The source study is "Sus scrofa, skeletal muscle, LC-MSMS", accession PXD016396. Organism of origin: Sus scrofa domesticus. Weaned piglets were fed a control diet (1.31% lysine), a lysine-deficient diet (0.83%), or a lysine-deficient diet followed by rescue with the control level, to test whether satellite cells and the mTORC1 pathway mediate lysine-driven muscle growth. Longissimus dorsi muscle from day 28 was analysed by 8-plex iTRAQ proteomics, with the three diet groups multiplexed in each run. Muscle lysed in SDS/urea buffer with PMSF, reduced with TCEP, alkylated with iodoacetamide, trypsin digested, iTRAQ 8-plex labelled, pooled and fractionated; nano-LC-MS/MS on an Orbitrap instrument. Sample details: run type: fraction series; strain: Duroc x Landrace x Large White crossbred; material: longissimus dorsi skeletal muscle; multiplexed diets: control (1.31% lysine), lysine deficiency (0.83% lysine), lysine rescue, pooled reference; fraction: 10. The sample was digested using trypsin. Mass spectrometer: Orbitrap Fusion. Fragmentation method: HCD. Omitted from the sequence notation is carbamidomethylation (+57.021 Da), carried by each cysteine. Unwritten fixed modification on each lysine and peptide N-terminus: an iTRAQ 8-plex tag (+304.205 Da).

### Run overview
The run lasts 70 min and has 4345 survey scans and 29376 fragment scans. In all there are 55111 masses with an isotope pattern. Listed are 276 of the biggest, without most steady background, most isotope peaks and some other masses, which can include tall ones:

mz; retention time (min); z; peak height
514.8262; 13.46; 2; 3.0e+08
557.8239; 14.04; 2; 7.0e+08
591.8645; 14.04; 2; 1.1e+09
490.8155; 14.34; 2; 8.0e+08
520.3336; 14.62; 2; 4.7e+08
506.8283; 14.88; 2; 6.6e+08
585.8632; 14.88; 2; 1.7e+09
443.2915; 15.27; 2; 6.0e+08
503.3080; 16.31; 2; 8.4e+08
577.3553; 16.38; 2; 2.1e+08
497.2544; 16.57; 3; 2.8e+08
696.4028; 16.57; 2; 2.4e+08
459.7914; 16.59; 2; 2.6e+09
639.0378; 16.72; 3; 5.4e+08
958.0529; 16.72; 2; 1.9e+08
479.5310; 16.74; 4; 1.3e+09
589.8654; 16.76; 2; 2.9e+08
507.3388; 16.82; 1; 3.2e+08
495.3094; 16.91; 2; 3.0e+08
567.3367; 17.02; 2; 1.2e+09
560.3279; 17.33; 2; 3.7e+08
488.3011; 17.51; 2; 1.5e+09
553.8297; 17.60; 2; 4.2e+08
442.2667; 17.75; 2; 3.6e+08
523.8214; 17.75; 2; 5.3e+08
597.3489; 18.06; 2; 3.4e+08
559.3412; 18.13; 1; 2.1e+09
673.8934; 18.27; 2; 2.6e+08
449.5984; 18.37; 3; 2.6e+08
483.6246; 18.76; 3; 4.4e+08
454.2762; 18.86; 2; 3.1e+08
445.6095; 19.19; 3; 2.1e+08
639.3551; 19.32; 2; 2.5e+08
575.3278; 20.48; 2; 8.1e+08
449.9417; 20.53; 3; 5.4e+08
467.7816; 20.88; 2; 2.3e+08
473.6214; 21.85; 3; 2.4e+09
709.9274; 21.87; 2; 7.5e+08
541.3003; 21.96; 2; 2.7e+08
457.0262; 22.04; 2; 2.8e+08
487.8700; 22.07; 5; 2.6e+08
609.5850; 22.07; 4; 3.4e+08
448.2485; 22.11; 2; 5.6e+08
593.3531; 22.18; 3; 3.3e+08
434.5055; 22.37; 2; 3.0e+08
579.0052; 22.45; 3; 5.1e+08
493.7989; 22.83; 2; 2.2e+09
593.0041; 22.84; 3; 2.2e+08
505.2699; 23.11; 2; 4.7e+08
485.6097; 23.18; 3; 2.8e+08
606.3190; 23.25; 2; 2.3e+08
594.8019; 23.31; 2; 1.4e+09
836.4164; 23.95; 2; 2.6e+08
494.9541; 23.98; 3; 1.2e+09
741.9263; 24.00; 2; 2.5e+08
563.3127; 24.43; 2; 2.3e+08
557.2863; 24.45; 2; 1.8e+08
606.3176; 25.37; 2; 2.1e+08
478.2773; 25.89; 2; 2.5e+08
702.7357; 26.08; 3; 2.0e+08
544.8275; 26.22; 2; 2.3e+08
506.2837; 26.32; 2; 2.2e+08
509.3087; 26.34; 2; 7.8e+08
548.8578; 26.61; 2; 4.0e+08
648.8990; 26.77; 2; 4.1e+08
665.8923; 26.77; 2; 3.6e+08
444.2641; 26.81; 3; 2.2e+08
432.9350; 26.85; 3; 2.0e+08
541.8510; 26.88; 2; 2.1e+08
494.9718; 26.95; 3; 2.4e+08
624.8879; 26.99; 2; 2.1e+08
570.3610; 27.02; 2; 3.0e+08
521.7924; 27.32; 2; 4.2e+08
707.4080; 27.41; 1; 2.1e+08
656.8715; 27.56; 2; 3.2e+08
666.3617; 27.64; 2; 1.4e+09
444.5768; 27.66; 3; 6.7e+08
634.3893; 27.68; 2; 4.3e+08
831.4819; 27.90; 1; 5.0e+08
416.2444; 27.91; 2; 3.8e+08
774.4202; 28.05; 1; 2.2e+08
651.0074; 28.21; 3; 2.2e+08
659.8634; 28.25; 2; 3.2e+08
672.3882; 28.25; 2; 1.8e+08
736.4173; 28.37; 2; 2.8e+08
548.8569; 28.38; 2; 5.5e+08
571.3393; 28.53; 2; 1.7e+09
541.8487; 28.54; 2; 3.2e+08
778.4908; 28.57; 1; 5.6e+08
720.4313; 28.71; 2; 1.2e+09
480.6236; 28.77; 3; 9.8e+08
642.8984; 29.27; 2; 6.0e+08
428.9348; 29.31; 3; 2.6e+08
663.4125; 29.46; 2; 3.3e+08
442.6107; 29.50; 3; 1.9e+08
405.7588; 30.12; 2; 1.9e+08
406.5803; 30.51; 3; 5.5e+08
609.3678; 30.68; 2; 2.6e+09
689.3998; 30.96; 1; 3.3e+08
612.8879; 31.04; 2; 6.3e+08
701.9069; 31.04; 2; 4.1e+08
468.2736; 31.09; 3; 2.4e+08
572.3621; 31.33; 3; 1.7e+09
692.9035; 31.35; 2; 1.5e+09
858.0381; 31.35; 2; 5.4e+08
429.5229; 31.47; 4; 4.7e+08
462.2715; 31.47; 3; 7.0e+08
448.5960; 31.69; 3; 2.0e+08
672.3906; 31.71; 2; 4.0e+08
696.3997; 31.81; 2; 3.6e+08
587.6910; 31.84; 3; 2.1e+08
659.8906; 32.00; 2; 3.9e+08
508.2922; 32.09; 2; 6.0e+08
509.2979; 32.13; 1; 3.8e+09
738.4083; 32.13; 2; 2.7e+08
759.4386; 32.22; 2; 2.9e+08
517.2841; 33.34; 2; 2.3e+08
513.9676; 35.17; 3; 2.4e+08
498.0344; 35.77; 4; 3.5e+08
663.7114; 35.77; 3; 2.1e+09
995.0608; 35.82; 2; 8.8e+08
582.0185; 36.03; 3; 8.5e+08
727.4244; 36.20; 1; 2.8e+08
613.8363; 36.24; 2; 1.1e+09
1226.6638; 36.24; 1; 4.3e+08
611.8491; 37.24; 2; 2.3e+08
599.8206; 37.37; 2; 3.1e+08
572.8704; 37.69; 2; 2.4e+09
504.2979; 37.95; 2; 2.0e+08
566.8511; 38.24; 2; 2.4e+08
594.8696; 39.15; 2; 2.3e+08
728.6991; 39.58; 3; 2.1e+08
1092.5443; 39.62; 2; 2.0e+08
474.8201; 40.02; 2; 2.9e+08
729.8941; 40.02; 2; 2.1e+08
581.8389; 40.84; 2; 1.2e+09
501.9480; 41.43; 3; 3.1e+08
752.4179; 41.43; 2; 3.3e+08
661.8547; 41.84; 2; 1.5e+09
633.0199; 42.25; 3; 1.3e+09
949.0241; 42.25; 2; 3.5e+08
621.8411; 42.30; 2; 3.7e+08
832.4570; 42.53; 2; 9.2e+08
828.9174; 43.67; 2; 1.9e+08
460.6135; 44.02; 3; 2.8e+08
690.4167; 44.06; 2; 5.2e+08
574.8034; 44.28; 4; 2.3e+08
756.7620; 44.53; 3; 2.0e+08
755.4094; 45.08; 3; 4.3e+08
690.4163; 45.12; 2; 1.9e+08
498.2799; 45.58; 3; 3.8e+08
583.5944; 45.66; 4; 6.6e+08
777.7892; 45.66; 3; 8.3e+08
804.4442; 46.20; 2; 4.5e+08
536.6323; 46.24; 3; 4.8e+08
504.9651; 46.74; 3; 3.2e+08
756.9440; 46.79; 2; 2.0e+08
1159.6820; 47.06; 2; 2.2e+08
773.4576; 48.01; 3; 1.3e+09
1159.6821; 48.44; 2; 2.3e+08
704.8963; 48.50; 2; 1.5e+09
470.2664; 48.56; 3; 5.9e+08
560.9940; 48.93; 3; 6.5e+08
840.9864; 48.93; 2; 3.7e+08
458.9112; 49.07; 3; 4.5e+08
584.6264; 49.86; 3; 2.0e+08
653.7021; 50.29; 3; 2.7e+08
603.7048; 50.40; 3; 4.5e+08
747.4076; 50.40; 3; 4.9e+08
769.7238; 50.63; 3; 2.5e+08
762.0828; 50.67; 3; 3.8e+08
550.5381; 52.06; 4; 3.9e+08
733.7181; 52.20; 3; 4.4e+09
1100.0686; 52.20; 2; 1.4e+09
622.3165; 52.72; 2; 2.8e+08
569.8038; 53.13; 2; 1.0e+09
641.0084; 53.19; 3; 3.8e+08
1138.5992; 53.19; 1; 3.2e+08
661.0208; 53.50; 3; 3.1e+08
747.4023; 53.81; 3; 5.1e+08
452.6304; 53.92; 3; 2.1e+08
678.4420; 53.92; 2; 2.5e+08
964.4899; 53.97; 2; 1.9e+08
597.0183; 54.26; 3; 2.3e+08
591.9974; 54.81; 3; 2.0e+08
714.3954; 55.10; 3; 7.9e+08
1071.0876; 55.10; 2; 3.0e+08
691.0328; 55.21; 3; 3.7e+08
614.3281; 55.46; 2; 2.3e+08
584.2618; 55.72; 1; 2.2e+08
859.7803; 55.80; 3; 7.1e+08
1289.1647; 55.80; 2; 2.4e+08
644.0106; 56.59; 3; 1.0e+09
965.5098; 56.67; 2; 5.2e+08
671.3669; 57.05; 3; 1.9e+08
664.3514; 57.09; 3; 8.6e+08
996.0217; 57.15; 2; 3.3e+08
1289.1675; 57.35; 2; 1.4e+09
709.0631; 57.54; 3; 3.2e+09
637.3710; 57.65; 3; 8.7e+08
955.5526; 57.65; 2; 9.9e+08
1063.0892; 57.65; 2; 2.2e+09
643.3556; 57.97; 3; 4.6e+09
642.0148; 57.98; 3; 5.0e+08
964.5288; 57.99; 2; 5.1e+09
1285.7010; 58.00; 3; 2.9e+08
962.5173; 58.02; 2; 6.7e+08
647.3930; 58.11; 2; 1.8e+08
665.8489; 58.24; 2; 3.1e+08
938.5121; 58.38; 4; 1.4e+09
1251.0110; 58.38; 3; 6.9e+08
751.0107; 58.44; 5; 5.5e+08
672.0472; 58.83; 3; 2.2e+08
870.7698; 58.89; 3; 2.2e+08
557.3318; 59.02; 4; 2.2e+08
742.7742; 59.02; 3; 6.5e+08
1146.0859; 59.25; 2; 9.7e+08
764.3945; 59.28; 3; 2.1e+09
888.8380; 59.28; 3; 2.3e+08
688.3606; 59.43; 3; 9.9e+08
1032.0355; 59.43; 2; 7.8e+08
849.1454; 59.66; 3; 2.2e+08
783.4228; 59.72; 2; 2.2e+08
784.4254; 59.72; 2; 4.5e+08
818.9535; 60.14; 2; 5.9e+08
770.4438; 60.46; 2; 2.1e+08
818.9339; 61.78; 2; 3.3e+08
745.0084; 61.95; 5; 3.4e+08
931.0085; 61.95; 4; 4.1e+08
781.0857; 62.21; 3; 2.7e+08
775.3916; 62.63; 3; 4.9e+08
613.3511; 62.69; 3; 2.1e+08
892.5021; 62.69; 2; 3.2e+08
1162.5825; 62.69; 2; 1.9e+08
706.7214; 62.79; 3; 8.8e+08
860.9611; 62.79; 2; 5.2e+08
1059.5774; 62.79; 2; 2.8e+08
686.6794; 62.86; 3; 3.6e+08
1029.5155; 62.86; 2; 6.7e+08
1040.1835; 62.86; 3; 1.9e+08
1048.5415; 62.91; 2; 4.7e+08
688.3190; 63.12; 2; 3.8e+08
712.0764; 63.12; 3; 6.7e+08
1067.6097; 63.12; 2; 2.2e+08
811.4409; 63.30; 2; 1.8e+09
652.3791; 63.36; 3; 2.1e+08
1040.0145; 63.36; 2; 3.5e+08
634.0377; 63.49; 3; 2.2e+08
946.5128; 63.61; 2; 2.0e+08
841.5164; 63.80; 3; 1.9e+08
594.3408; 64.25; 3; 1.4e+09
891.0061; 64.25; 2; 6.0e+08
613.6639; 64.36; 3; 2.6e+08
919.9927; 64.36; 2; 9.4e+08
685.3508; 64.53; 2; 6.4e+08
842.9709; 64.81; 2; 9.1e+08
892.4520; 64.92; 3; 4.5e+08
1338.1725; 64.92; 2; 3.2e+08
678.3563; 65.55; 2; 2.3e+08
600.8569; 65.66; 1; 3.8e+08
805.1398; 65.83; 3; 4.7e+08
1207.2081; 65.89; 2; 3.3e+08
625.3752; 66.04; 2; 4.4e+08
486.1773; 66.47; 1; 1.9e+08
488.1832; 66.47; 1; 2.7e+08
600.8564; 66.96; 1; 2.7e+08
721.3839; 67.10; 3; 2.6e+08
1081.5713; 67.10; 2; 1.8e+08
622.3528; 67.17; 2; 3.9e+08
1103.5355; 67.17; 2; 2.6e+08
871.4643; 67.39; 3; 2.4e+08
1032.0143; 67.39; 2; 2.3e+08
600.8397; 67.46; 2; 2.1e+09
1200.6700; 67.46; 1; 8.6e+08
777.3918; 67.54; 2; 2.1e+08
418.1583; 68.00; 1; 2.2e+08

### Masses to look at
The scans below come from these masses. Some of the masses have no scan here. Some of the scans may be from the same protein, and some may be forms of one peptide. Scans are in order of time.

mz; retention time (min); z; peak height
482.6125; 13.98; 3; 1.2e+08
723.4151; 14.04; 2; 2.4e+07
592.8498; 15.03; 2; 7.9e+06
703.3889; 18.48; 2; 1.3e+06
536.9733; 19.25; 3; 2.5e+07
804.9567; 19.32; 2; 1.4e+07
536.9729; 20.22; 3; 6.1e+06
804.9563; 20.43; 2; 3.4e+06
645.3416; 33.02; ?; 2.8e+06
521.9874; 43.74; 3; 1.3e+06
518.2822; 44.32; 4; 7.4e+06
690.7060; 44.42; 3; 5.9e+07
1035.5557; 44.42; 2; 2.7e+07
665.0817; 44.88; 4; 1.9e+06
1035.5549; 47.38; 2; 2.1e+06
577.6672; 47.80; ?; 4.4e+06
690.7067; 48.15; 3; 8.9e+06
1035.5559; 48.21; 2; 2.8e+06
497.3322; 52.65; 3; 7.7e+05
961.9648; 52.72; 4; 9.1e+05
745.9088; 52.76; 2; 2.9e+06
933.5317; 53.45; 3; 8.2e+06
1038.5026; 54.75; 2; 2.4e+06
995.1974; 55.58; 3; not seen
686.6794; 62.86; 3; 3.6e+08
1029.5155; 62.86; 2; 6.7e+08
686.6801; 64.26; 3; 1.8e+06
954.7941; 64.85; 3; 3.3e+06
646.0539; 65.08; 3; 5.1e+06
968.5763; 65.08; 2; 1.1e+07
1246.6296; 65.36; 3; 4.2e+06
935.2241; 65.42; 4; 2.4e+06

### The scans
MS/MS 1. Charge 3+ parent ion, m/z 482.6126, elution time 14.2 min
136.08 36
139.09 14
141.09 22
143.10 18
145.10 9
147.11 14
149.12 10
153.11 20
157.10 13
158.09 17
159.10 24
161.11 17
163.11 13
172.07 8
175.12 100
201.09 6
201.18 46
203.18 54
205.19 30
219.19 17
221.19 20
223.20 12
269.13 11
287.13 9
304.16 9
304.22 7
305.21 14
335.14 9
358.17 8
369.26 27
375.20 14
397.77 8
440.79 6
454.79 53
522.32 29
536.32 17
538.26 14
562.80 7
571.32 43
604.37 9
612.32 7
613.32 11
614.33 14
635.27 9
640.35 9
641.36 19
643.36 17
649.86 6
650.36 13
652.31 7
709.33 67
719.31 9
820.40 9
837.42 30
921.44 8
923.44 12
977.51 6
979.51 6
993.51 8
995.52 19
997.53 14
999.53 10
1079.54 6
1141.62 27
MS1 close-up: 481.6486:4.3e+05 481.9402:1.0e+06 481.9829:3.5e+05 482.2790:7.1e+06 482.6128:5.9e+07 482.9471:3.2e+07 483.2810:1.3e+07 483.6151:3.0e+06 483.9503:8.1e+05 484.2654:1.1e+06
Peaks accounted for: 175.12 y1 | 709.33 y6 | 454.79 b3++ | 136.08 immonium Y | 369.26 b1++ | 536.32 b4++ | 158.09 y1-NH3 | 538.26 y4 | 375.20 y3 | 635.27 y5-NH3 | 287.13 y2-NH3 | 335.14 int. GNY | 304.16 y2 | 397.77 b2++ | 358.17 y3-NH3 | 652.31 y5
Best candidate: KGNYAER, probability 0.99
From: Histone H2A (A0A480PJ61)

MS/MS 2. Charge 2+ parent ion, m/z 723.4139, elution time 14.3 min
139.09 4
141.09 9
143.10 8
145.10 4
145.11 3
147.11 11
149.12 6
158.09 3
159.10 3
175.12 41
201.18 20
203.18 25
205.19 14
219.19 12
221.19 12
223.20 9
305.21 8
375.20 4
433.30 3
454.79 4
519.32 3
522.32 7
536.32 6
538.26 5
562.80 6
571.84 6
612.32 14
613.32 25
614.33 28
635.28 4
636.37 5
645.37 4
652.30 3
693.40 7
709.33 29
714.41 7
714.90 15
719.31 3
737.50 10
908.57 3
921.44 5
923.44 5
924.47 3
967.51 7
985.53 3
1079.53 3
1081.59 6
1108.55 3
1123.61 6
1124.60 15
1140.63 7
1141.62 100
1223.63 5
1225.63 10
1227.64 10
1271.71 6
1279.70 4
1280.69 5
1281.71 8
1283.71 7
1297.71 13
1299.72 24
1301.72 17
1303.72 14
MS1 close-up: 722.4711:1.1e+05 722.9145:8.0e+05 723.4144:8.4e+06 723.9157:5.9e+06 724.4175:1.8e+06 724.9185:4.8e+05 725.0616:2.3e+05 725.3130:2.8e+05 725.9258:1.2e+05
Same neutral mass as scan 1, in a different charge state and at about the same time. Recurring here: that scan's b4++, y1, y3, y4, y5 and y6.
Peaks accounted for: 175.12 y1 | 709.33 y6 | 714.90 parent-NH3++ | 737.50 b1 | 714.41 parent-H2O++ | 571.84 b5++ | 536.32 b4++ | 1271.71 b6 | 636.37 b6++ | 538.26 y4 | 375.20 y3 | 635.28 y5-NH3 | 908.57 b3 | 652.30 y5 | 158.09 y1-NH3
Best candidate: KGNYAER, probability 0.99
From: Histone H2A (A0A480PJ61)

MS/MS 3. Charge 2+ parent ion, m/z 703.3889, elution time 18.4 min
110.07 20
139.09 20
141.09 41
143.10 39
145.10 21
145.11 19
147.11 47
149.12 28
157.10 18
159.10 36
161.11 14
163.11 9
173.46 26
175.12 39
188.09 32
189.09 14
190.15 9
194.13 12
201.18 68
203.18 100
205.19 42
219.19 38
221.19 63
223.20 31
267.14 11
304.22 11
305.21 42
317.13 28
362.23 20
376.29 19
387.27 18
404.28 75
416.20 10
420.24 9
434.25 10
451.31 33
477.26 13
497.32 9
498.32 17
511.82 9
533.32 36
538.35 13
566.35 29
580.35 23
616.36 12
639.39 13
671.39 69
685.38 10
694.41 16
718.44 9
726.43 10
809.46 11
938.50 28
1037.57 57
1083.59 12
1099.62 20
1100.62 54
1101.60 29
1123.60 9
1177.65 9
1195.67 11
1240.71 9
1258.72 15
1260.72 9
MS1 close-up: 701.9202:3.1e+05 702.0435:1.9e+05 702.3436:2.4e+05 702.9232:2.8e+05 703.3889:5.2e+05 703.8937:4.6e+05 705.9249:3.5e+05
Peaks accounted for: 404.28 b1 | 671.39 parent-CH4SO++ | 305.21 whole tag | 533.32 b2 | 451.31 y1 | 938.50 y6-CH4SO | 376.29 a1 | 538.35 y2 | 639.39 y3 | 616.36 b3-CH4SO | 809.46 y5-CH4SO | 726.43 y4
Best candidate: VEM(ox)STSK, probability 0.90
From: Eukaryotic translation initiation factor 5A (EIF5A, A0A4X1UY91)

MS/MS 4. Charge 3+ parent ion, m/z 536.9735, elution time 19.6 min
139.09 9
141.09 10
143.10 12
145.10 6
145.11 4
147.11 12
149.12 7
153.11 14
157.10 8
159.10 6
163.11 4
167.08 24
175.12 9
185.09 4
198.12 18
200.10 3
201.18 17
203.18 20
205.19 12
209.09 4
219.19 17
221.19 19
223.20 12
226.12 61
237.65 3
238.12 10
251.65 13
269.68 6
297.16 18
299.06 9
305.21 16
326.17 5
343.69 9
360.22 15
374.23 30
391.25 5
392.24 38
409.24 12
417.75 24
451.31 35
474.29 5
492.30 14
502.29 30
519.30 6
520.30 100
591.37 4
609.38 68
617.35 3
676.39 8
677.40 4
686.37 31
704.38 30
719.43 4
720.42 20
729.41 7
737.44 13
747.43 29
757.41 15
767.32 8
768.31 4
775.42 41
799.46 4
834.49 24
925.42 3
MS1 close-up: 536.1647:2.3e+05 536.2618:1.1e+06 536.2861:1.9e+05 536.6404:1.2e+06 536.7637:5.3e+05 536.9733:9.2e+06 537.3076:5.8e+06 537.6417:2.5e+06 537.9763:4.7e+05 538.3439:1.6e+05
Peaks accounted for: 520.30 b2 | 609.38 y3 | 226.12 int. QP | 775.42 b5 | 392.24 b1 | 451.31 y1 | 686.37 b4-H2O | 502.29 b2-H2O | 704.38 b4 | 747.43 a5 | 167.08 int. PS-H2O | 417.75 y5++ | 834.49 y5 | 720.42 y4-NH3 | 198.12 int. QP-CO | 305.21 whole tag | 757.41 b5-H2O | 360.22 y4-H2O++ | 492.30 a2 | 737.44 y4 | 409.24 y5-NH3++ | 676.39 a4 | 157.10 int. PS-CO | 269.68 y2++ | 719.43 y4-H2O | 591.37 y3-H2O | 185.09 int. PS | 200.10 int. QA | 617.35 b3
Best candidate: SQPSAPQASK, probability 0.99
From: Synaptopodin 2 (SYNPO2, A0A5G2QHE6)

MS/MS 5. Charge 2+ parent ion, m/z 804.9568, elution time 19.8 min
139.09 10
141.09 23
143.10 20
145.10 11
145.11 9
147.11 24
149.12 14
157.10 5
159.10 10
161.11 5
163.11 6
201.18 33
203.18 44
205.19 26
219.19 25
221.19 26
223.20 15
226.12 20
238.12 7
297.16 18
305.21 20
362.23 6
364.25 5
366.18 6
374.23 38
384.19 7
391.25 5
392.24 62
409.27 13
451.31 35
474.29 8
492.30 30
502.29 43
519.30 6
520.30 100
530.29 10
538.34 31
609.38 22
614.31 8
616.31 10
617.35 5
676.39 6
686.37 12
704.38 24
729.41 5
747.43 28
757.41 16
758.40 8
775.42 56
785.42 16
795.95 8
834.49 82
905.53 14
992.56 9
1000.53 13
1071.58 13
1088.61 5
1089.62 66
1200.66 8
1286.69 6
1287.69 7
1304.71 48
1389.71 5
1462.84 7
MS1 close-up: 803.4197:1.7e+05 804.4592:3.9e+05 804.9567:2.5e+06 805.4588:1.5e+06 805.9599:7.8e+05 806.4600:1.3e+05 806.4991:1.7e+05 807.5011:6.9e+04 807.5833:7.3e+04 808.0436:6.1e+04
Same neutral mass as scan 4, in a different charge state and at about the same time. Shared peaks include scan 4's b1, b2, b3, b4, b5, y1, y3 and y5.
Peaks accounted for: 520.30 b2 | 834.49 y5 | 1089.62 y8 | 392.24 b1 | 775.42 b5 | 502.29 b2-H2O | 451.31 y1 | 538.34 y2 | 492.30 a2 | 747.43 a5 | 704.38 b4 | 609.38 y3 | 305.21 whole tag | 226.12 int. QP | 297.16 int. APQ | 757.41 b5-H2O | 905.53 y6 | 1000.53 b7 | 1071.58 b8 | 686.37 b4-H2O | 992.56 y7 | 795.95 parent-H2O++ | 758.40 b5-NH3 | 1200.66 y9-NH3 | 676.39 a4 | 364.25 a1 | 617.35 b3
Best candidate: SQPSAPQASK, probability 0.99
From: Synaptopodin 2 (SYNPO2, A0A5G2QHE6)

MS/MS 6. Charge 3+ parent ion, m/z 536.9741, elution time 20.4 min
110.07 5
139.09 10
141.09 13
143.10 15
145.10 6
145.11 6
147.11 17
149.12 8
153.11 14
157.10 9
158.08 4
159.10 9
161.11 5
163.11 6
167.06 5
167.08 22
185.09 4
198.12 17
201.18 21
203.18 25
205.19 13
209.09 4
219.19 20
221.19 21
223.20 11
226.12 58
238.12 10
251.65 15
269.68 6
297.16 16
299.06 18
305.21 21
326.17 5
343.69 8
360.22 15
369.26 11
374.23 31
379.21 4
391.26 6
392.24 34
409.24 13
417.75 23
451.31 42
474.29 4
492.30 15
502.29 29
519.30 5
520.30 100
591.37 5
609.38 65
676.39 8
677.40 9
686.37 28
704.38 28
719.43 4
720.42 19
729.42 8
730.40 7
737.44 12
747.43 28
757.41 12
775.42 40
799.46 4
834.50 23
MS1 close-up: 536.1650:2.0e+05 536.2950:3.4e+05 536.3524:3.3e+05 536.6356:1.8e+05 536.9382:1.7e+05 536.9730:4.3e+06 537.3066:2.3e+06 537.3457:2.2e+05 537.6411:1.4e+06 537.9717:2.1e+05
The same neutral mass as scan 5, in a different charge state. Shared peaks include scan 5's b1, b2, b4, b5, y1, y3 and y5.
Peaks accounted for: 520.30 b2 | 609.38 y3 | 226.12 int. QP | 451.31 y1 | 775.42 b5 | 392.24 b1 | 502.29 b2-H2O | 704.38 b4 | 747.43 a5 | 686.37 b4-H2O | 834.50 y5 | 417.75 y5++ | 167.08 int. PS-H2O | 305.21 whole tag | 720.42 y4-NH3 | 198.12 int. QP-CO | 297.16 int. APQ | 360.22 y4-H2O++ | 492.30 a2 | 409.24 y5-NH3++ | 737.44 y4 | 757.41 b5-H2O | 157.10 int. PS-CO | 676.39 a4 | 269.68 y2++ | 591.37 y3-H2O | 185.09 int. PS | 719.43 y4-H2O
Best candidate: SQPSAPQASK, probability 0.99
From: Synaptopodin 2 (SYNPO2, A0A5G2QHE6)

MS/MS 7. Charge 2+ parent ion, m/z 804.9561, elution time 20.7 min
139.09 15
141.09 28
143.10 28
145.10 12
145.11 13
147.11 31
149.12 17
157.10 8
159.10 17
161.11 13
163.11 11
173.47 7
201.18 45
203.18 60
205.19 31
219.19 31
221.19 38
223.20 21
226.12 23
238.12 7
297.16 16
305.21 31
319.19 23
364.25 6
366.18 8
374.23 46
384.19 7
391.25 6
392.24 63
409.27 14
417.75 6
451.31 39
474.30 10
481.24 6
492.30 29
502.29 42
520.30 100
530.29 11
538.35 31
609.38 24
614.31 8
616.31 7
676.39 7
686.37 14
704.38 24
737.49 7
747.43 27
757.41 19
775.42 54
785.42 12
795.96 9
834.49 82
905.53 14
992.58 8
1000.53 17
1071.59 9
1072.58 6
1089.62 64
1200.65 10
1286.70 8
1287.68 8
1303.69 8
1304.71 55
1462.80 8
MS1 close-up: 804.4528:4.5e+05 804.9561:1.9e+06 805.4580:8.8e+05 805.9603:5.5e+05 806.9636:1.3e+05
The same neutral mass as scan 4, in a different charge state. Recurring here: that scan's b1, b2, b4, b5, y1, y3, y5 and y5++.
Peaks accounted for: 520.30 b2 | 834.49 y5 | 1089.62 y8 | 392.24 b1 | 775.42 b5 | 502.29 b2-H2O | 451.31 y1 | 538.35 y2 | 305.21 whole tag | 492.30 a2 | 747.43 a5 | 609.38 y3 | 704.38 b4 | 226.12 int. QP | 757.41 b5-H2O | 1000.53 b7 | 297.16 int. APQ | 905.53 y6 | 686.37 b4-H2O | 1200.65 y9-NH3 | 1071.59 y8-H2O | 795.96 parent-H2O++ | 676.39 a4 | 417.75 y5++ | 364.25 a1 | 1072.58 y8-NH3
Best candidate: SQPSAPQASK, probability 0.99
From: Synaptopodin 2 (SYNPO2, A0A5G2QHE6)

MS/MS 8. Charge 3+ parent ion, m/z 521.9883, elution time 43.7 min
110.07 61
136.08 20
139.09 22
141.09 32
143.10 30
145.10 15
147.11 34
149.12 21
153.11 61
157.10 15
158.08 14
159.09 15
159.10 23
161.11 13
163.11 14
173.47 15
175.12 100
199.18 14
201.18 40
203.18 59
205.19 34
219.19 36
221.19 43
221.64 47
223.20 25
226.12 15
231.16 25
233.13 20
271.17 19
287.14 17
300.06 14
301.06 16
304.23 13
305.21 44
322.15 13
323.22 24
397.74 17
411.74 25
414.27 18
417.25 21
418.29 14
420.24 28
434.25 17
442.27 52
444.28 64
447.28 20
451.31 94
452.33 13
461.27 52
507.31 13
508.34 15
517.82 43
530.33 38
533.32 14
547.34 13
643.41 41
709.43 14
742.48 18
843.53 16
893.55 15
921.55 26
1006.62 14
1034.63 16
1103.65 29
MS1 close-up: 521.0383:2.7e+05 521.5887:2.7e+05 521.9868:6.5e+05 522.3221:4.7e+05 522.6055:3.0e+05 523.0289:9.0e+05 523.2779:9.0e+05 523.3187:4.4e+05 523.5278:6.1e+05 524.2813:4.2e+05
Peaks accounted for: 175.12 y1 | 461.27 b5++ | 517.82 b6++ | 643.41 y5 | 530.33 y4 | 1103.65 y9 | 921.55 b5 | 411.74 b4++ | 231.16 b1++ | 417.25 y3 | 136.08 immonium Y | 271.17 b2-NH3++ | 742.48 y6 | 287.14 y2-NH3 | 843.53 y7 | 1034.63 b6 | 893.55 a5
Best candidate: RPYTVILIER, probability 0.99
From: Ribosome maturation protein SBDS (SBDS, A0A4X1SX17)

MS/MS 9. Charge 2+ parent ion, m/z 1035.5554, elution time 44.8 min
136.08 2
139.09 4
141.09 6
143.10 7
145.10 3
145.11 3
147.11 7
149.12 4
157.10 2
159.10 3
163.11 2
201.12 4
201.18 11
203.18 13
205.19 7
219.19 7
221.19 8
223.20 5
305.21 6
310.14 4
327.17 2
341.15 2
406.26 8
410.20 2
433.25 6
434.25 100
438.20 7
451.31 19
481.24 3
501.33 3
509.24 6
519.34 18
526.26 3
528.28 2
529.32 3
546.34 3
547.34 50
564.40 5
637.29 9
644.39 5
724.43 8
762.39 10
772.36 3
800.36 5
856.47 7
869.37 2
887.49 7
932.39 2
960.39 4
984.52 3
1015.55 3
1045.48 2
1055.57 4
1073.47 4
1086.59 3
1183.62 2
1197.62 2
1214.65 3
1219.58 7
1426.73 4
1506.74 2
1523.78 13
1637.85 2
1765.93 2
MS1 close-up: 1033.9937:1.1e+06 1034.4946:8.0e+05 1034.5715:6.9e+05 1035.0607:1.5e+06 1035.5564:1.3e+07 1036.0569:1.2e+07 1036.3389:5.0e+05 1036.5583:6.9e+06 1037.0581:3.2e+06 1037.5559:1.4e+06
Peaks accounted for: 434.25 b1 | 547.34 b2 | 451.31 y1 | 519.34 a2 | 1523.78 y10 | 762.39 y10++ | 637.29 int. PPDQAQ | 724.43 y3 | 406.26 a1 | 438.20 int. PPDQ | 887.49 y4 | 856.47 b5 | 509.24 int. PPDQA | 564.40 y2 | 644.39 b3 | 310.14 int. PPD | 1426.73 y9 | 1055.57 b7 | 984.52 b6 | 1015.55 y5 | 529.32 b2-H2O | 1214.65 y7 | 1086.59 y6 | 341.15 int. PDQ | 136.08 immonium Y | 1183.62 b8 | 1197.62 y7-NH3
Best candidate: ELPPDQAQYCIK, probability 0.99
From: F-actin cross-linking protein (ACTN2, F1RHL9)

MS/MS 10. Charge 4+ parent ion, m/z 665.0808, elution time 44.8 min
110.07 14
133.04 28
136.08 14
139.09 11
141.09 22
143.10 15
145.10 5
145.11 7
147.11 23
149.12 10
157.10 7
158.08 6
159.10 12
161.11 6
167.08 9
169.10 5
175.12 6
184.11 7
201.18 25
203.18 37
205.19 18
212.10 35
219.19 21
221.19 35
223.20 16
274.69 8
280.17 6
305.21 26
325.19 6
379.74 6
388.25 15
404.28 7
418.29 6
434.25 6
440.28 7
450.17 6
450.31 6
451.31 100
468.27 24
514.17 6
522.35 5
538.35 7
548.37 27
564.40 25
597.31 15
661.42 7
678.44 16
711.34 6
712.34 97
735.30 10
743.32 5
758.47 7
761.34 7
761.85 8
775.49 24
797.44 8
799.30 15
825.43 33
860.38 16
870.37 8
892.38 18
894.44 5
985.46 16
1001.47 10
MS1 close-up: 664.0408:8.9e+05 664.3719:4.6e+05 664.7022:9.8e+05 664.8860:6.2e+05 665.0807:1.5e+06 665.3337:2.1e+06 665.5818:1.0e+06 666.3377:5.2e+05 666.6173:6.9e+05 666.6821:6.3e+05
Peaks accounted for: 451.31 y1 | 712.34 b3 | 212.10 int. PN | 825.43 b4 | 133.04 immonium C(cam) | 564.40 y2 | 468.27 b1 | 775.49 y4 | 892.38 b12++ | 985.46 b5 | 678.44 y3 | 388.25 y4++ | 597.31 b2 | 136.08 immonium Y | 110.07 immonium H | 661.42 y3-NH3 | 758.47 y4-NH3 | 440.28 a1 | 761.34 b10++ | 514.17 int. HNM(ox)D | 325.19 int. PNI | 379.74 y4-NH3++
Best candidate: YEDICPSTHNM(ox)DVPNIK, probability 0.99
From: Eukaryotic translation initiation factor 5A (EIF5A, A0A4X1UY91)

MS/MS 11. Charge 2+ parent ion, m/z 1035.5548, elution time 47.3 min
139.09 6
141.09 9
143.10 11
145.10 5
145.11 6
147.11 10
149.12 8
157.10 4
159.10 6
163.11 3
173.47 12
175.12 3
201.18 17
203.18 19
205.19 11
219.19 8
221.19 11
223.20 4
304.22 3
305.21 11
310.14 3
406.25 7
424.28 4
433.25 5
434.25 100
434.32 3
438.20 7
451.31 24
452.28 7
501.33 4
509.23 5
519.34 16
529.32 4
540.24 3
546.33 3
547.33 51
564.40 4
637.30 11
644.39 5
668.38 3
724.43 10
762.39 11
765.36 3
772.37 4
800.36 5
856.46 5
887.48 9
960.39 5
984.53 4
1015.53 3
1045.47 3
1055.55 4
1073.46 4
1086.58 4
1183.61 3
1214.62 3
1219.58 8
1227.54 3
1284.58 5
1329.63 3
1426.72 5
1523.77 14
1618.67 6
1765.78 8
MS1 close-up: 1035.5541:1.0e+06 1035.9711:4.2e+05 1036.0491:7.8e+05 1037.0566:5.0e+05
Same precursor as scan 9, but 3 min later. The peaks in common include that scan's y3, y4, y5, y6, y7, y9, y10 and y10++.
Peaks accounted for: 434.25 b1 | 547.33 b2 | 451.31 y1 | 519.34 a2 | 1523.77 y10 | 305.21 whole tag | 762.39 y10++ | 724.43 y3 | 887.48 y4 | 406.25 a1 | 438.20 int. PPDQ | 856.46 b5 | 644.39 b3 | 509.23 int. PPDQA | 1426.72 y9 | 564.40 y2 | 984.53 b6 | 529.32 b2-H2O | 1086.58 y6 | 1055.55 b7 | 1183.61 b8 | 1214.62 y7 | 1015.53 y5 | 1329.63 b9-NH3
Best candidate: ELPPDQAQYCIK, probability 0.99
From: F-actin cross-linking protein (ACTN2, F1RHL9)

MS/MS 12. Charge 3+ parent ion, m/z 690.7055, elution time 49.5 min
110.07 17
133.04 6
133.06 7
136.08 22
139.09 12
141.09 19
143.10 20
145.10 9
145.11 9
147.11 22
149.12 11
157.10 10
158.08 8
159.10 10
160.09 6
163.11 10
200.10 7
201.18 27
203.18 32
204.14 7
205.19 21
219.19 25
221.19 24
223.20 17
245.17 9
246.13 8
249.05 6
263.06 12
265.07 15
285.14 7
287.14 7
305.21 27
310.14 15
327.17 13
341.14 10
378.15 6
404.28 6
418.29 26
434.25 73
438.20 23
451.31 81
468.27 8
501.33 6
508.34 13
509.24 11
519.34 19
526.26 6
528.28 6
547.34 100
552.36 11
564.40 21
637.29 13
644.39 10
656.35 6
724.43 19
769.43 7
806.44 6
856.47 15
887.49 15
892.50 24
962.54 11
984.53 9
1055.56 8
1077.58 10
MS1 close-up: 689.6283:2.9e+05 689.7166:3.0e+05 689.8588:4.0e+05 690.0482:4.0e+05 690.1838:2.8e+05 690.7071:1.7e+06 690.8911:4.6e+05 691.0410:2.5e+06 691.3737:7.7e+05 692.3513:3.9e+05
Same neutral mass as scan 11, in a different charge state, but 2 min later. Shared peaks include scan 11's b3, b5, b6, b7, y1, y2, y3 and y4.
Peaks accounted for: 547.34 b2 | 451.31 y1 | 434.25 b1 | 438.20 int. PPDQ | 136.08 immonium Y | 564.40 y2 | 724.43 y3 | 519.34 a2 | 856.47 b5 | 887.49 y4 | 310.14 int. PPD | 637.29 int. PPDQAQ | 509.24 int. PPDQA | 644.39 b3 | 341.14 int. PDQ | 984.53 b6 | 1055.56 b7 | 133.04 immonium C(cam)
Best candidate: ELPPDQAQYCIK, probability 0.99
From: F-actin cross-linking protein (ACTN2, F1RHL9)

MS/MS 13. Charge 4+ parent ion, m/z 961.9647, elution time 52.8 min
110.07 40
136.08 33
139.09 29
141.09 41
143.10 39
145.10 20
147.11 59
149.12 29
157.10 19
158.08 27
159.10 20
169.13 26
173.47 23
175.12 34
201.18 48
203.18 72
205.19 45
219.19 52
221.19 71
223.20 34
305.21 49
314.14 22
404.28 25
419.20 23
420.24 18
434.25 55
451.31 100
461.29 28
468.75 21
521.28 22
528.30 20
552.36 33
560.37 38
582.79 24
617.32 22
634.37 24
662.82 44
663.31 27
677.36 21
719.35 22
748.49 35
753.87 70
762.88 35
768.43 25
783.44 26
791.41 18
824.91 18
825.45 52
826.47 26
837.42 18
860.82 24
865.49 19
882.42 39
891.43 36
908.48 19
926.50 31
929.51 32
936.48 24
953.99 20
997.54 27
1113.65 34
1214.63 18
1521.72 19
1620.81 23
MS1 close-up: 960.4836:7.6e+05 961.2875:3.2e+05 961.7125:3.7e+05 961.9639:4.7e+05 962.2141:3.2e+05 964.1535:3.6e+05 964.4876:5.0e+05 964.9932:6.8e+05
Peaks accounted for: 451.31 y1 | 753.87 b10-H2O++ | 434.25 b1 | 825.45 y5 | 662.82 b8++ | 110.07 immonium H | 882.42 b12-H2O++ | 891.43 b12++ | 762.88 b10++ | 552.36 y2 | 136.08 immonium Y | 926.50 y6 | 997.54 y7 | 768.43 y4 | 582.79 b7++ | 936.48 b5 | 419.20 b4++ | 314.14 int. PES | 719.35 b9++ | 468.75 b5++ | 908.48 y6-H2O | 837.42 b4
Best candidate: EHEHVVECISWAPESSYSSISEATGSETK, probability 0.99
From: Platelet-activating factor acetylhydrolase IB subunit alpha (PAFAH1B1, Q9GL51)

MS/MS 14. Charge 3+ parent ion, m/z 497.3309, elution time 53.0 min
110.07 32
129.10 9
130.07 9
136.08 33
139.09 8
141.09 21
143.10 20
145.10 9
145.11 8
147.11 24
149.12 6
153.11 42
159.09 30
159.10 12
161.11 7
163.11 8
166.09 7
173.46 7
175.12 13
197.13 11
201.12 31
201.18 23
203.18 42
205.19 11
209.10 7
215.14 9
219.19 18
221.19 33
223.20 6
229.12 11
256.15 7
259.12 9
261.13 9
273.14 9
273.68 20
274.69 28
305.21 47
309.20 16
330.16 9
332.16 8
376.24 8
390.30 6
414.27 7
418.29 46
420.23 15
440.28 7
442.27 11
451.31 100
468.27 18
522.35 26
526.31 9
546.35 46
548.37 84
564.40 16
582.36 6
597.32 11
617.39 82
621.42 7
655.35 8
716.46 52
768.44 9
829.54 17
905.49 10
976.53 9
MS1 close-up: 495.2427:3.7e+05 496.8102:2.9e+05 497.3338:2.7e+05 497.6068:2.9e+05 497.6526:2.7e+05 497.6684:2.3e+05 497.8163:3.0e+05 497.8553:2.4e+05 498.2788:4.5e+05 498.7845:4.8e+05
Peaks accounted for: 451.31 y1 | 548.37 y2 | 617.39 b3 | 716.46 b4 | 305.21 whole tag | 418.29 b1 | 546.35 b2 | 274.69 y2++ | 829.54 b5 | 390.30 a1
Best candidate: IQAVLLPK, probability 0.99
From: Histone H2A (A0A480PJ61)

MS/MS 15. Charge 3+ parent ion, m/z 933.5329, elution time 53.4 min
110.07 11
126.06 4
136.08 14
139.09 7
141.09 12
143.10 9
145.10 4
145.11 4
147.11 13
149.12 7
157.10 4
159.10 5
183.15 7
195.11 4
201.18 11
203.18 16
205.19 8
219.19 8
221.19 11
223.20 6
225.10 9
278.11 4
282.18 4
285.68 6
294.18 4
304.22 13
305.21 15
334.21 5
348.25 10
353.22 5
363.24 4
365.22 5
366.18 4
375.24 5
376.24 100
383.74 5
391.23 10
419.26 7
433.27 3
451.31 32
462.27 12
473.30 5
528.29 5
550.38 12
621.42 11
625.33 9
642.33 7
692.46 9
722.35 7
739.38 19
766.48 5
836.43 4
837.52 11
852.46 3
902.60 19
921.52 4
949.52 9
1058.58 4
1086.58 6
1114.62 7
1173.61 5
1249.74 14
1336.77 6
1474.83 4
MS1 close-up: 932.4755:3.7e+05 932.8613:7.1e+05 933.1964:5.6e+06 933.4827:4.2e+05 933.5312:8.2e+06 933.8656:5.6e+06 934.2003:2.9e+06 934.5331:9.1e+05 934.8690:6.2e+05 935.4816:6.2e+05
Peaks accounted for: 376.24 b1 | 451.31 y1 | 902.60 y6 | 1249.74 y9 | 136.08 immonium Y | 462.27 int. PPPVA | 550.38 y2 | 621.42 y3 | 110.07 immonium H | 837.52 b6 | 348.25 a1 | 391.23 int. PPPV | 225.10 int. HS | 625.33 int. PPPVAY | 692.46 y4 | 1114.62 b8 | 642.33 int. PPVAYN | 1336.77 y10 | 766.48 b5 | 353.22 int. PLAA | 473.30 b2 | 365.22 int. PPVA | 278.11 int. YN | 282.18 int. PLA | 294.18 int. PPV | 195.11 int. PP
Best candidate: APPPVAYNPIHSPSYPLAAVK picked at isotope +1, probability 0.99
From: Synaptopodin 2 (SYNPO2, A0A5G2QHE6)

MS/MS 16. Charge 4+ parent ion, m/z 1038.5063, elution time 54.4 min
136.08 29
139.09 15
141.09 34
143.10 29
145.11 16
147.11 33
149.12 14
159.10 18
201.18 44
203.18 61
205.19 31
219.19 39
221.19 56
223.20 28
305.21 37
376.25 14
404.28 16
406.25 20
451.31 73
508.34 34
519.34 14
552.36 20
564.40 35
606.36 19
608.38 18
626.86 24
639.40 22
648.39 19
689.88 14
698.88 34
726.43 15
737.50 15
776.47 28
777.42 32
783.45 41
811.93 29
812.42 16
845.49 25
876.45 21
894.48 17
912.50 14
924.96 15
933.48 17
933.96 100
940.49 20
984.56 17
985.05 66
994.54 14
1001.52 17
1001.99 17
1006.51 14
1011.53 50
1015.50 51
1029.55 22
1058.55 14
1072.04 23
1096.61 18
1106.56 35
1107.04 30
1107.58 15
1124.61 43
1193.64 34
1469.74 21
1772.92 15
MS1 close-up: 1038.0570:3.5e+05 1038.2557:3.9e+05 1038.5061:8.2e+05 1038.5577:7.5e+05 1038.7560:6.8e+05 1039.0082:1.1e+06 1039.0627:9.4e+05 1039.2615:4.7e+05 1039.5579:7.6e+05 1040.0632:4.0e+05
Peaks accounted for: 933.96 b14++ | 451.31 y1 | 1015.50 b15++ | 783.45 y5 | 1106.56 b17-H2O++ | 698.88 b10++ | 1107.04 b17-NH3++ | 136.08 immonium Y | 811.93 b12++ | 626.86 b8++ | 1072.04 b16++ | 639.40 y3 | 876.45 b13++ | 552.36 y2 | 894.48 y6-NH3 | 726.43 y4 | 737.50 b1 | 924.96 b14-H2O++ | 689.88 b10-H2O++ | 1058.55 y7 | 994.54 y7-CH4SO
Best candidate: KGTGAGGDSGPEEDYLSLGAEACNFM(ox)QGSSTK picked at isotope +1, probability 0.85
From: Synaptopodin 2 (SYNPO2, A0A5G2QHE6)

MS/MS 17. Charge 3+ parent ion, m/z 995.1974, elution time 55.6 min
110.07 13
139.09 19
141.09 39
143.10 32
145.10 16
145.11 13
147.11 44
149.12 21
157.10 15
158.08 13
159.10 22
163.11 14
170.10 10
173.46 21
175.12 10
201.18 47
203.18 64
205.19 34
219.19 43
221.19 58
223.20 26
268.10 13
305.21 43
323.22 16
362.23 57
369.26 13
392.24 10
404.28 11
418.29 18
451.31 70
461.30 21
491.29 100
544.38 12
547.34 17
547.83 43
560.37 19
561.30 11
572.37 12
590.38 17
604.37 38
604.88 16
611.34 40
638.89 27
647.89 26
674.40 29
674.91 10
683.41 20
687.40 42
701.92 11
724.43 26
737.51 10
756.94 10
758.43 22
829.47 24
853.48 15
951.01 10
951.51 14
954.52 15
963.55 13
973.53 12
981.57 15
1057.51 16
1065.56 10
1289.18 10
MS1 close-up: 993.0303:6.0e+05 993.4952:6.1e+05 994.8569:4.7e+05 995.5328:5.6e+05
Peaks accounted for: 491.29 b3++ | 451.31 y1 | 547.83 b4++ | 611.34 y2 | 604.37 b5++ | 674.40 b7-H2O++ | 638.89 b6-H2O++ | 647.89 b6++ | 724.43 y3 | 683.41 b7++ | 954.52 y5 | 853.48 y4 | 981.57 b3 | 951.51 b12++ isotope | 369.26 b1++ | 951.01 b12++ | 674.91 b7-NH3++ | 756.94 b8++ | 1065.56 b14++ | 737.51 b1
Best candidate: KEDLISAFGTDDQTEICK picked at isotope +1, probability 0.98
From: Ribosome maturation protein SBDS (SBDS, A0A4X1SX17)

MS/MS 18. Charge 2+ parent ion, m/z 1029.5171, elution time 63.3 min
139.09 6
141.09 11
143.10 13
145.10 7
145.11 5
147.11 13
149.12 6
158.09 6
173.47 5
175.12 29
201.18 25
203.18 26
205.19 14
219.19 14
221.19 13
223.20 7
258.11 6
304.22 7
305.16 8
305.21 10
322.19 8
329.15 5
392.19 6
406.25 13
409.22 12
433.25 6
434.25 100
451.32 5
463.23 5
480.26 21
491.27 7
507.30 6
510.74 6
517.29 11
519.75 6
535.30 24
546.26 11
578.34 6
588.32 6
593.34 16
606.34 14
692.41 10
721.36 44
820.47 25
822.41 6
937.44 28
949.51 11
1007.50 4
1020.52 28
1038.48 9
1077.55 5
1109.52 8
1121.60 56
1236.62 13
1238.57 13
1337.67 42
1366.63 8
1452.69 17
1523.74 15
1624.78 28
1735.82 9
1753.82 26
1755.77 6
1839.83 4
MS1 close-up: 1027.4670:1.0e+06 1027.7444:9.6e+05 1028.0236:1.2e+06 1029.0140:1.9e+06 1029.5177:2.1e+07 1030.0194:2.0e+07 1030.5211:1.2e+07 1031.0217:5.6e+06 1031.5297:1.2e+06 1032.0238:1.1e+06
Peaks accounted for: 434.25 b1 | 1121.60 y10 | 721.36 b4 | 1337.67 y12 | 175.12 y1 | 1020.52 parent-H2O++ | 1624.78 y15 | 937.44 b6 | 820.47 y7 | 535.30 b2 | 480.26 y4 | 1452.69 y13 | 593.34 y5 | 1523.74 y14 | 606.34 b3 | 406.25 a1 | 1238.57 b9 | 1236.62 y11 | 409.22 y3 | 949.51 y8 | 517.29 b2-H2O | 692.41 y6 | 1038.48 b7 | 1109.52 b8 | 1366.63 b10 | 322.19 y2 | 305.16 y2-NH3 | 822.41 b5 | 258.11 int. EQ | 578.34 a3 | 588.32 b3-H2O | 392.19 y3-NH3 | 158.09 y1-NH3 | 507.30 a2 | 463.23 y4-NH3 | 329.15 int. AEQ
Best candidate: ETADTDTAEQVIASFR, probability 0.99
From: F-actin cross-linking protein (ACTN2, F1RHL9)

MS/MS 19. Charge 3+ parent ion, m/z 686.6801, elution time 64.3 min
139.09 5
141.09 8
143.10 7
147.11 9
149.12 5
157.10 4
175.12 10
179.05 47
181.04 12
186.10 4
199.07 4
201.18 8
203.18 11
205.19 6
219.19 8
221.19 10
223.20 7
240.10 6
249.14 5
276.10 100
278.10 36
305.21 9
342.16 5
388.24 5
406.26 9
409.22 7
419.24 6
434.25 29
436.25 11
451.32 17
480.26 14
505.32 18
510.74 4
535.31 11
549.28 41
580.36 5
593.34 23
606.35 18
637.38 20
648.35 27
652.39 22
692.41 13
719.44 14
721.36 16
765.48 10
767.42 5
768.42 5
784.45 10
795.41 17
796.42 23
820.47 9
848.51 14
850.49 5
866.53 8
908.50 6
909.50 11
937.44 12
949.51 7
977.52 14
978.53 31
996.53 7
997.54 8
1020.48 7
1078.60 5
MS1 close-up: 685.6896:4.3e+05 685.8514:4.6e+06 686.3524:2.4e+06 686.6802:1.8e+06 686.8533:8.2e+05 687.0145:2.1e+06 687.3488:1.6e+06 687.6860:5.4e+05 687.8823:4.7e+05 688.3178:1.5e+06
Same neutral mass as scan 18, at another charge. Shared peaks include scan 18's b6, y1, y3, y4, y5, y6, y7 and y8.
Peaks accounted for: 593.34 y5 | 480.26 y4 | 692.41 y6 | 937.44 b6 | 175.12 y1 | 820.47 y7 | 1020.48 b7-H2O | 949.51 y8 | 409.22 y3
Best candidate: ETADTDTAEQVIASFR, probability 0.99
From: F-actin cross-linking protein (ACTN2, F1RHL9)

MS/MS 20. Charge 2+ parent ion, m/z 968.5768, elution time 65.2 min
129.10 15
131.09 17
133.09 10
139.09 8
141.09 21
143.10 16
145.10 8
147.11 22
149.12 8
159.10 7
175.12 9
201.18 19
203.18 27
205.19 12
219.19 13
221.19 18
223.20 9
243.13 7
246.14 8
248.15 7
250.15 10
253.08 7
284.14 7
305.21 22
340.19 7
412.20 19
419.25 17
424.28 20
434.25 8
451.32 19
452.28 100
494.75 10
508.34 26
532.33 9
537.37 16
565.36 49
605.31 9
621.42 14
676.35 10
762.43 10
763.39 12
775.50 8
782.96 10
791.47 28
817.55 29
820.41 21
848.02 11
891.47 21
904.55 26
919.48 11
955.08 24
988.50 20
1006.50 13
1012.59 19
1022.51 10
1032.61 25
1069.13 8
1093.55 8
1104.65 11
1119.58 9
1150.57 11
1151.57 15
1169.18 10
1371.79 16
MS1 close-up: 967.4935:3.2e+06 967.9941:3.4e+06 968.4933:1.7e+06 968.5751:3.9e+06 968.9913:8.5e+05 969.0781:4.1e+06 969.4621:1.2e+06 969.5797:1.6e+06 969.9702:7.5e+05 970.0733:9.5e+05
Peaks accounted for: 452.28 b1 | 565.36 b2 | 904.55 b5 | 508.34 y2 | 1032.61 y6 | 424.28 a1 | 451.32 y1 | 412.20 int. PWQ | 537.37 a2 | 1371.79 y9 | 621.42 y3 | 775.50 b4 | 340.19 int. PLE
Best candidate: FLPLEPWQIGK, probability 0.99
From: D-dopachrome decarboxylase (DDT, A0A8W4FG18)

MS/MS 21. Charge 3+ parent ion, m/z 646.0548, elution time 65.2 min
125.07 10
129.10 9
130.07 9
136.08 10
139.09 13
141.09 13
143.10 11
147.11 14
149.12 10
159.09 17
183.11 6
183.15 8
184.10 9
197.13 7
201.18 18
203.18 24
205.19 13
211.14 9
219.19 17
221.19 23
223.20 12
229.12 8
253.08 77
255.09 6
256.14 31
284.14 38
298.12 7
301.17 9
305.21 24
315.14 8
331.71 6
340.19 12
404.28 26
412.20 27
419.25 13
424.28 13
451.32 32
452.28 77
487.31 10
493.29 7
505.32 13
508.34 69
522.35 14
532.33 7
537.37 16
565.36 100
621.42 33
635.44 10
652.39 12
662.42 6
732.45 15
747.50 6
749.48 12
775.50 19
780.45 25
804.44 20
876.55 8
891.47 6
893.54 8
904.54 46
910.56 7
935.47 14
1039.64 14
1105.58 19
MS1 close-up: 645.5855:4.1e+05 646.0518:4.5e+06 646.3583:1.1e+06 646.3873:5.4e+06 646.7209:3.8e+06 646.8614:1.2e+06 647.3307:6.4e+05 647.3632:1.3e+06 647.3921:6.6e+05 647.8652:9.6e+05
Same neutral mass as scan 20, in a different charge state and at about the same time. Shared peaks include scan 20's b1, b2, b4, b5, y1, y2 and y3.
Peaks accounted for: 565.36 b2 | 452.28 b1 | 508.34 y2 | 904.54 b5 | 621.42 y3 | 451.32 y1 | 412.20 int. PWQ | 775.50 b4 | 159.09 immonium W | 537.37 a2 | 732.45 y4-NH3 | 424.28 a1 | 749.48 y4 | 340.19 int. PLE | 876.55 a5 | 662.42 b3
Best candidate: FLPLEPWQIGK, probability 0.99
From: D-dopachrome decarboxylase (DDT, A0A8W4FG18)

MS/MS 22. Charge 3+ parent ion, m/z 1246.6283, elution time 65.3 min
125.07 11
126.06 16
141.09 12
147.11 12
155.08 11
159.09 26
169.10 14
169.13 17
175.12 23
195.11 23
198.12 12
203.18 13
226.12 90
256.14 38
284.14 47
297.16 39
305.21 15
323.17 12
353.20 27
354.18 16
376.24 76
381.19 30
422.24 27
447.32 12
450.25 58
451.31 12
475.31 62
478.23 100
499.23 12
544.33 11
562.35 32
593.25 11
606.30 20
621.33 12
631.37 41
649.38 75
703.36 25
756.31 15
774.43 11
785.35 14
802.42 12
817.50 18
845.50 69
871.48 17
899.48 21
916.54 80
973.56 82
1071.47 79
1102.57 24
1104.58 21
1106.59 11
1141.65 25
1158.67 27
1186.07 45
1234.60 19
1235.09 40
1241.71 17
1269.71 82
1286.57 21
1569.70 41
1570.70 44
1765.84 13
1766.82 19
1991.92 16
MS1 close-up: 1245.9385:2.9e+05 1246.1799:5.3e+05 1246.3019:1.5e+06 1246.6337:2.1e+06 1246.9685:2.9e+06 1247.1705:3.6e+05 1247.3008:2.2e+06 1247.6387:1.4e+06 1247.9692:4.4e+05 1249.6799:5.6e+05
Peaks accounted for: 478.23 y4 | 226.12 int. QP | 1269.71 b11 | 973.56 b8 | 916.54 b7 | 1071.47 y9 | 376.24 b1 | 649.38 b4 | 845.50 b6 | 475.31 b2 | 284.14 int. PW | 1186.07 y20++ | 1570.70 y13 isotope | 631.37 b4-H2O | 1569.70 y13 | 297.16 int. PAQ | 256.14 int. PW-CO | 562.35 b3 | 381.19 int. PPW | 422.24 int. PQPV | 159.09 immonium W | 703.36 int. PPPWPQ | 1141.65 b10 | 175.12 y1 | 195.11 int. PP | 1286.57 y11 | 606.30 int. PPWPQ | 1234.60 y21++ | 817.50 a6 | 1241.71 a11 | 756.31 y6 | 785.35 y13++ | 169.10 int. PA | 1765.84 y15 | 198.12 int. QP-CO | 447.32 a2 | 155.08 int. GP | 544.33 b3-H2O | 593.25 y5
Best candidate: AVSSPVAGPAQPPPWPQPVPWSQPAFYDSSER picked at isotope +1, probability 0.98
From: Synaptopodin 2 (SYNPO2, A0A5G2QHE6)

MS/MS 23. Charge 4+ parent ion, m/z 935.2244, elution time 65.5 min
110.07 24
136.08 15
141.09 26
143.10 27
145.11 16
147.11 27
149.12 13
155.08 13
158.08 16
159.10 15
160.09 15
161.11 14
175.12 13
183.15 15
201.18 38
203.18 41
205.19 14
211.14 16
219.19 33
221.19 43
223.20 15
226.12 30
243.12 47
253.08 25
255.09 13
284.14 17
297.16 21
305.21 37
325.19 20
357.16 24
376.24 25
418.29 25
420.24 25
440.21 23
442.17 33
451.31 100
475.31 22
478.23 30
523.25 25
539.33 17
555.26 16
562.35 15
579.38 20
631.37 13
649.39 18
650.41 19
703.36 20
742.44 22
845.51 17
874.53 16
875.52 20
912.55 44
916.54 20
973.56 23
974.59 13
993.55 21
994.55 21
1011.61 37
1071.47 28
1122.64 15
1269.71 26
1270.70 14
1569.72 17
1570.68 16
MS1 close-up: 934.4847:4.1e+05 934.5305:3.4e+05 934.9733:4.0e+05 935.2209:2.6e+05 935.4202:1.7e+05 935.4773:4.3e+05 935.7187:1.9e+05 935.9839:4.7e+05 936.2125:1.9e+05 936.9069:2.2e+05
Peaks accounted for: 478.23 y4 | 1071.47 y9 | 1269.71 b11 | 376.24 b1 | 973.56 b8 | 475.31 b2 | 916.54 b7 | 649.39 b4 | 1569.72 y13 | 845.51 b6 | 562.35 b3 | 136.08 immonium Y | 631.37 b4-H2O | 175.12 y1
Best candidate: AVSSPVAGPAQPPPWPQPVPWSQPAFYDSSER picked at isotope +1, probability 0.80 / AVSSPVAGPAQPPPWPQPVPWSQ(deam)PAFYDSSER, probability 0.05
Either deamidation, or the instrument picked a heavier isotope.
From: Synaptopodin 2 (SYNPO2, A0A5G2QHE6)

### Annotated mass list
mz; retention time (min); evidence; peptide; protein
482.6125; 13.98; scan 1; KGNYAER; Histone H2A (A0A480PJ61)
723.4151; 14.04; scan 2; KGNYAER; Histone H2A (A0A480PJ61)
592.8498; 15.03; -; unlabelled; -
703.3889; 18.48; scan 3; VEM(ox)STSK; EIF5A
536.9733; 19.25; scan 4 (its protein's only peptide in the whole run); SQPSAPQASK; SYNPO2 (rests on one peptide)
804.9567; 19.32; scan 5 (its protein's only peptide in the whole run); SQPSAPQASK; SYNPO2 (rests on one peptide)
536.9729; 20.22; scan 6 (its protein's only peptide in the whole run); SQPSAPQASK; SYNPO2 (rests on one peptide)
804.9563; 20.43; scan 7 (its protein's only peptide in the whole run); SQPSAPQASK; SYNPO2 (rests on one peptide)
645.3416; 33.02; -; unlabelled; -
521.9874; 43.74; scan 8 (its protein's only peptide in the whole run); RPYTVILIER; SBDS (rests on one peptide)
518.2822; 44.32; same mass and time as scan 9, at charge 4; ELPPDQAQYCIK; ACTN2
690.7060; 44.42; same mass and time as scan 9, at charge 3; ELPPDQAQYCIK; ACTN2
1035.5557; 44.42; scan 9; ELPPDQAQYCIK; ACTN2
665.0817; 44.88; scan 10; YEDICPSTHNM(ox)DVPNIK; EIF5A
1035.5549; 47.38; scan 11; ELPPDQAQYCIK; ACTN2
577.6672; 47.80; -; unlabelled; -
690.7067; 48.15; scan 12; ELPPDQAQYCIK; ACTN2
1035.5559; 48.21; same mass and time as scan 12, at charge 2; ELPPDQAQYCIK; ACTN2
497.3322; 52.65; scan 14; IQAVLLPK; Histone H2A (A0A480PJ61)
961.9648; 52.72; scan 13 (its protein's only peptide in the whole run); EHEHVVECISWAPESSYSSISEATGSETK; PAFAH1B1 (rests on one peptide)
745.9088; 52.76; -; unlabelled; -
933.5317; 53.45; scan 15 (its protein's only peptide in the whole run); APPPVAYNPIHSPSYPLAAVK picked at isotope +1; SYNPO2 (rests on one peptide)
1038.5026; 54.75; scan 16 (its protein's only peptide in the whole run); KGTGAGGDSGPEEDYLSLGAEACNFM(ox)QGSSTK picked at isotope +1; SYNPO2 (rests on one peptide)
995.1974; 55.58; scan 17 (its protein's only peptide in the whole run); KEDLISAFGTDDQTEICK picked at isotope +1; SBDS (rests on one peptide)
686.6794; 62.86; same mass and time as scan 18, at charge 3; ETADTDTAEQVIASFR; ACTN2
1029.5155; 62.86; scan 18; ETADTDTAEQVIASFR; ACTN2
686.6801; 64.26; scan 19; ETADTDTAEQVIASFR; ACTN2
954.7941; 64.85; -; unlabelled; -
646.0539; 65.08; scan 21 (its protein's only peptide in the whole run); FLPLEPWQIGK; DDT (rests on one peptide)
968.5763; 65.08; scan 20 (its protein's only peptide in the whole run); FLPLEPWQIGK; DDT (rests on one peptide)
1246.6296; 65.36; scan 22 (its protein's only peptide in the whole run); AVSSPVAGPAQPPPWPQPVPWSQPAFYDSSER picked at isotope +1; SYNPO2 (rests on one peptide)
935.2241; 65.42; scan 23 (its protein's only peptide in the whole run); AVSSPVAGPAQPPPWPQPVPWSQPAFYDSSER picked at isotope +1 (uncertain); SYNPO2 (rests on one peptide)

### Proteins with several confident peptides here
- Scans 1, 2 and 14: 2 peptides of Histone H2A (A0A480PJ61). These scans cover residues 37-43 and 112-119 of its 143 residues.
- Scans 3 and 10: 2 peptides of Eukaryotic translation initiation factor 5A (EIF5A, A0A4X1UY91). These scans cover residues 41-47 and 69-85 of its 311 residues.
- Scans 4, 5, 6, 7, 15, 16, 22 and 23: 4 peptides of Synaptopodin 2 (SYNPO2, A0A5G2QHE6). These scans cover residues 626-657, 712-743 and 910-940 of its 1255 residues.
- Scans 8 and 17: 2 peptides of Ribosome maturation protein SBDS (SBDS, A0A4X1SX17). These scans cover residues 110-127 and 168-177 of its 292 residues.
- Scans 9, 11, 12, 18 and 19: 2 peptides of F-actin cross-linking protein (ACTN2, F1RHL9). These scans cover residues 821-836 and 853-864 of its 894 residues.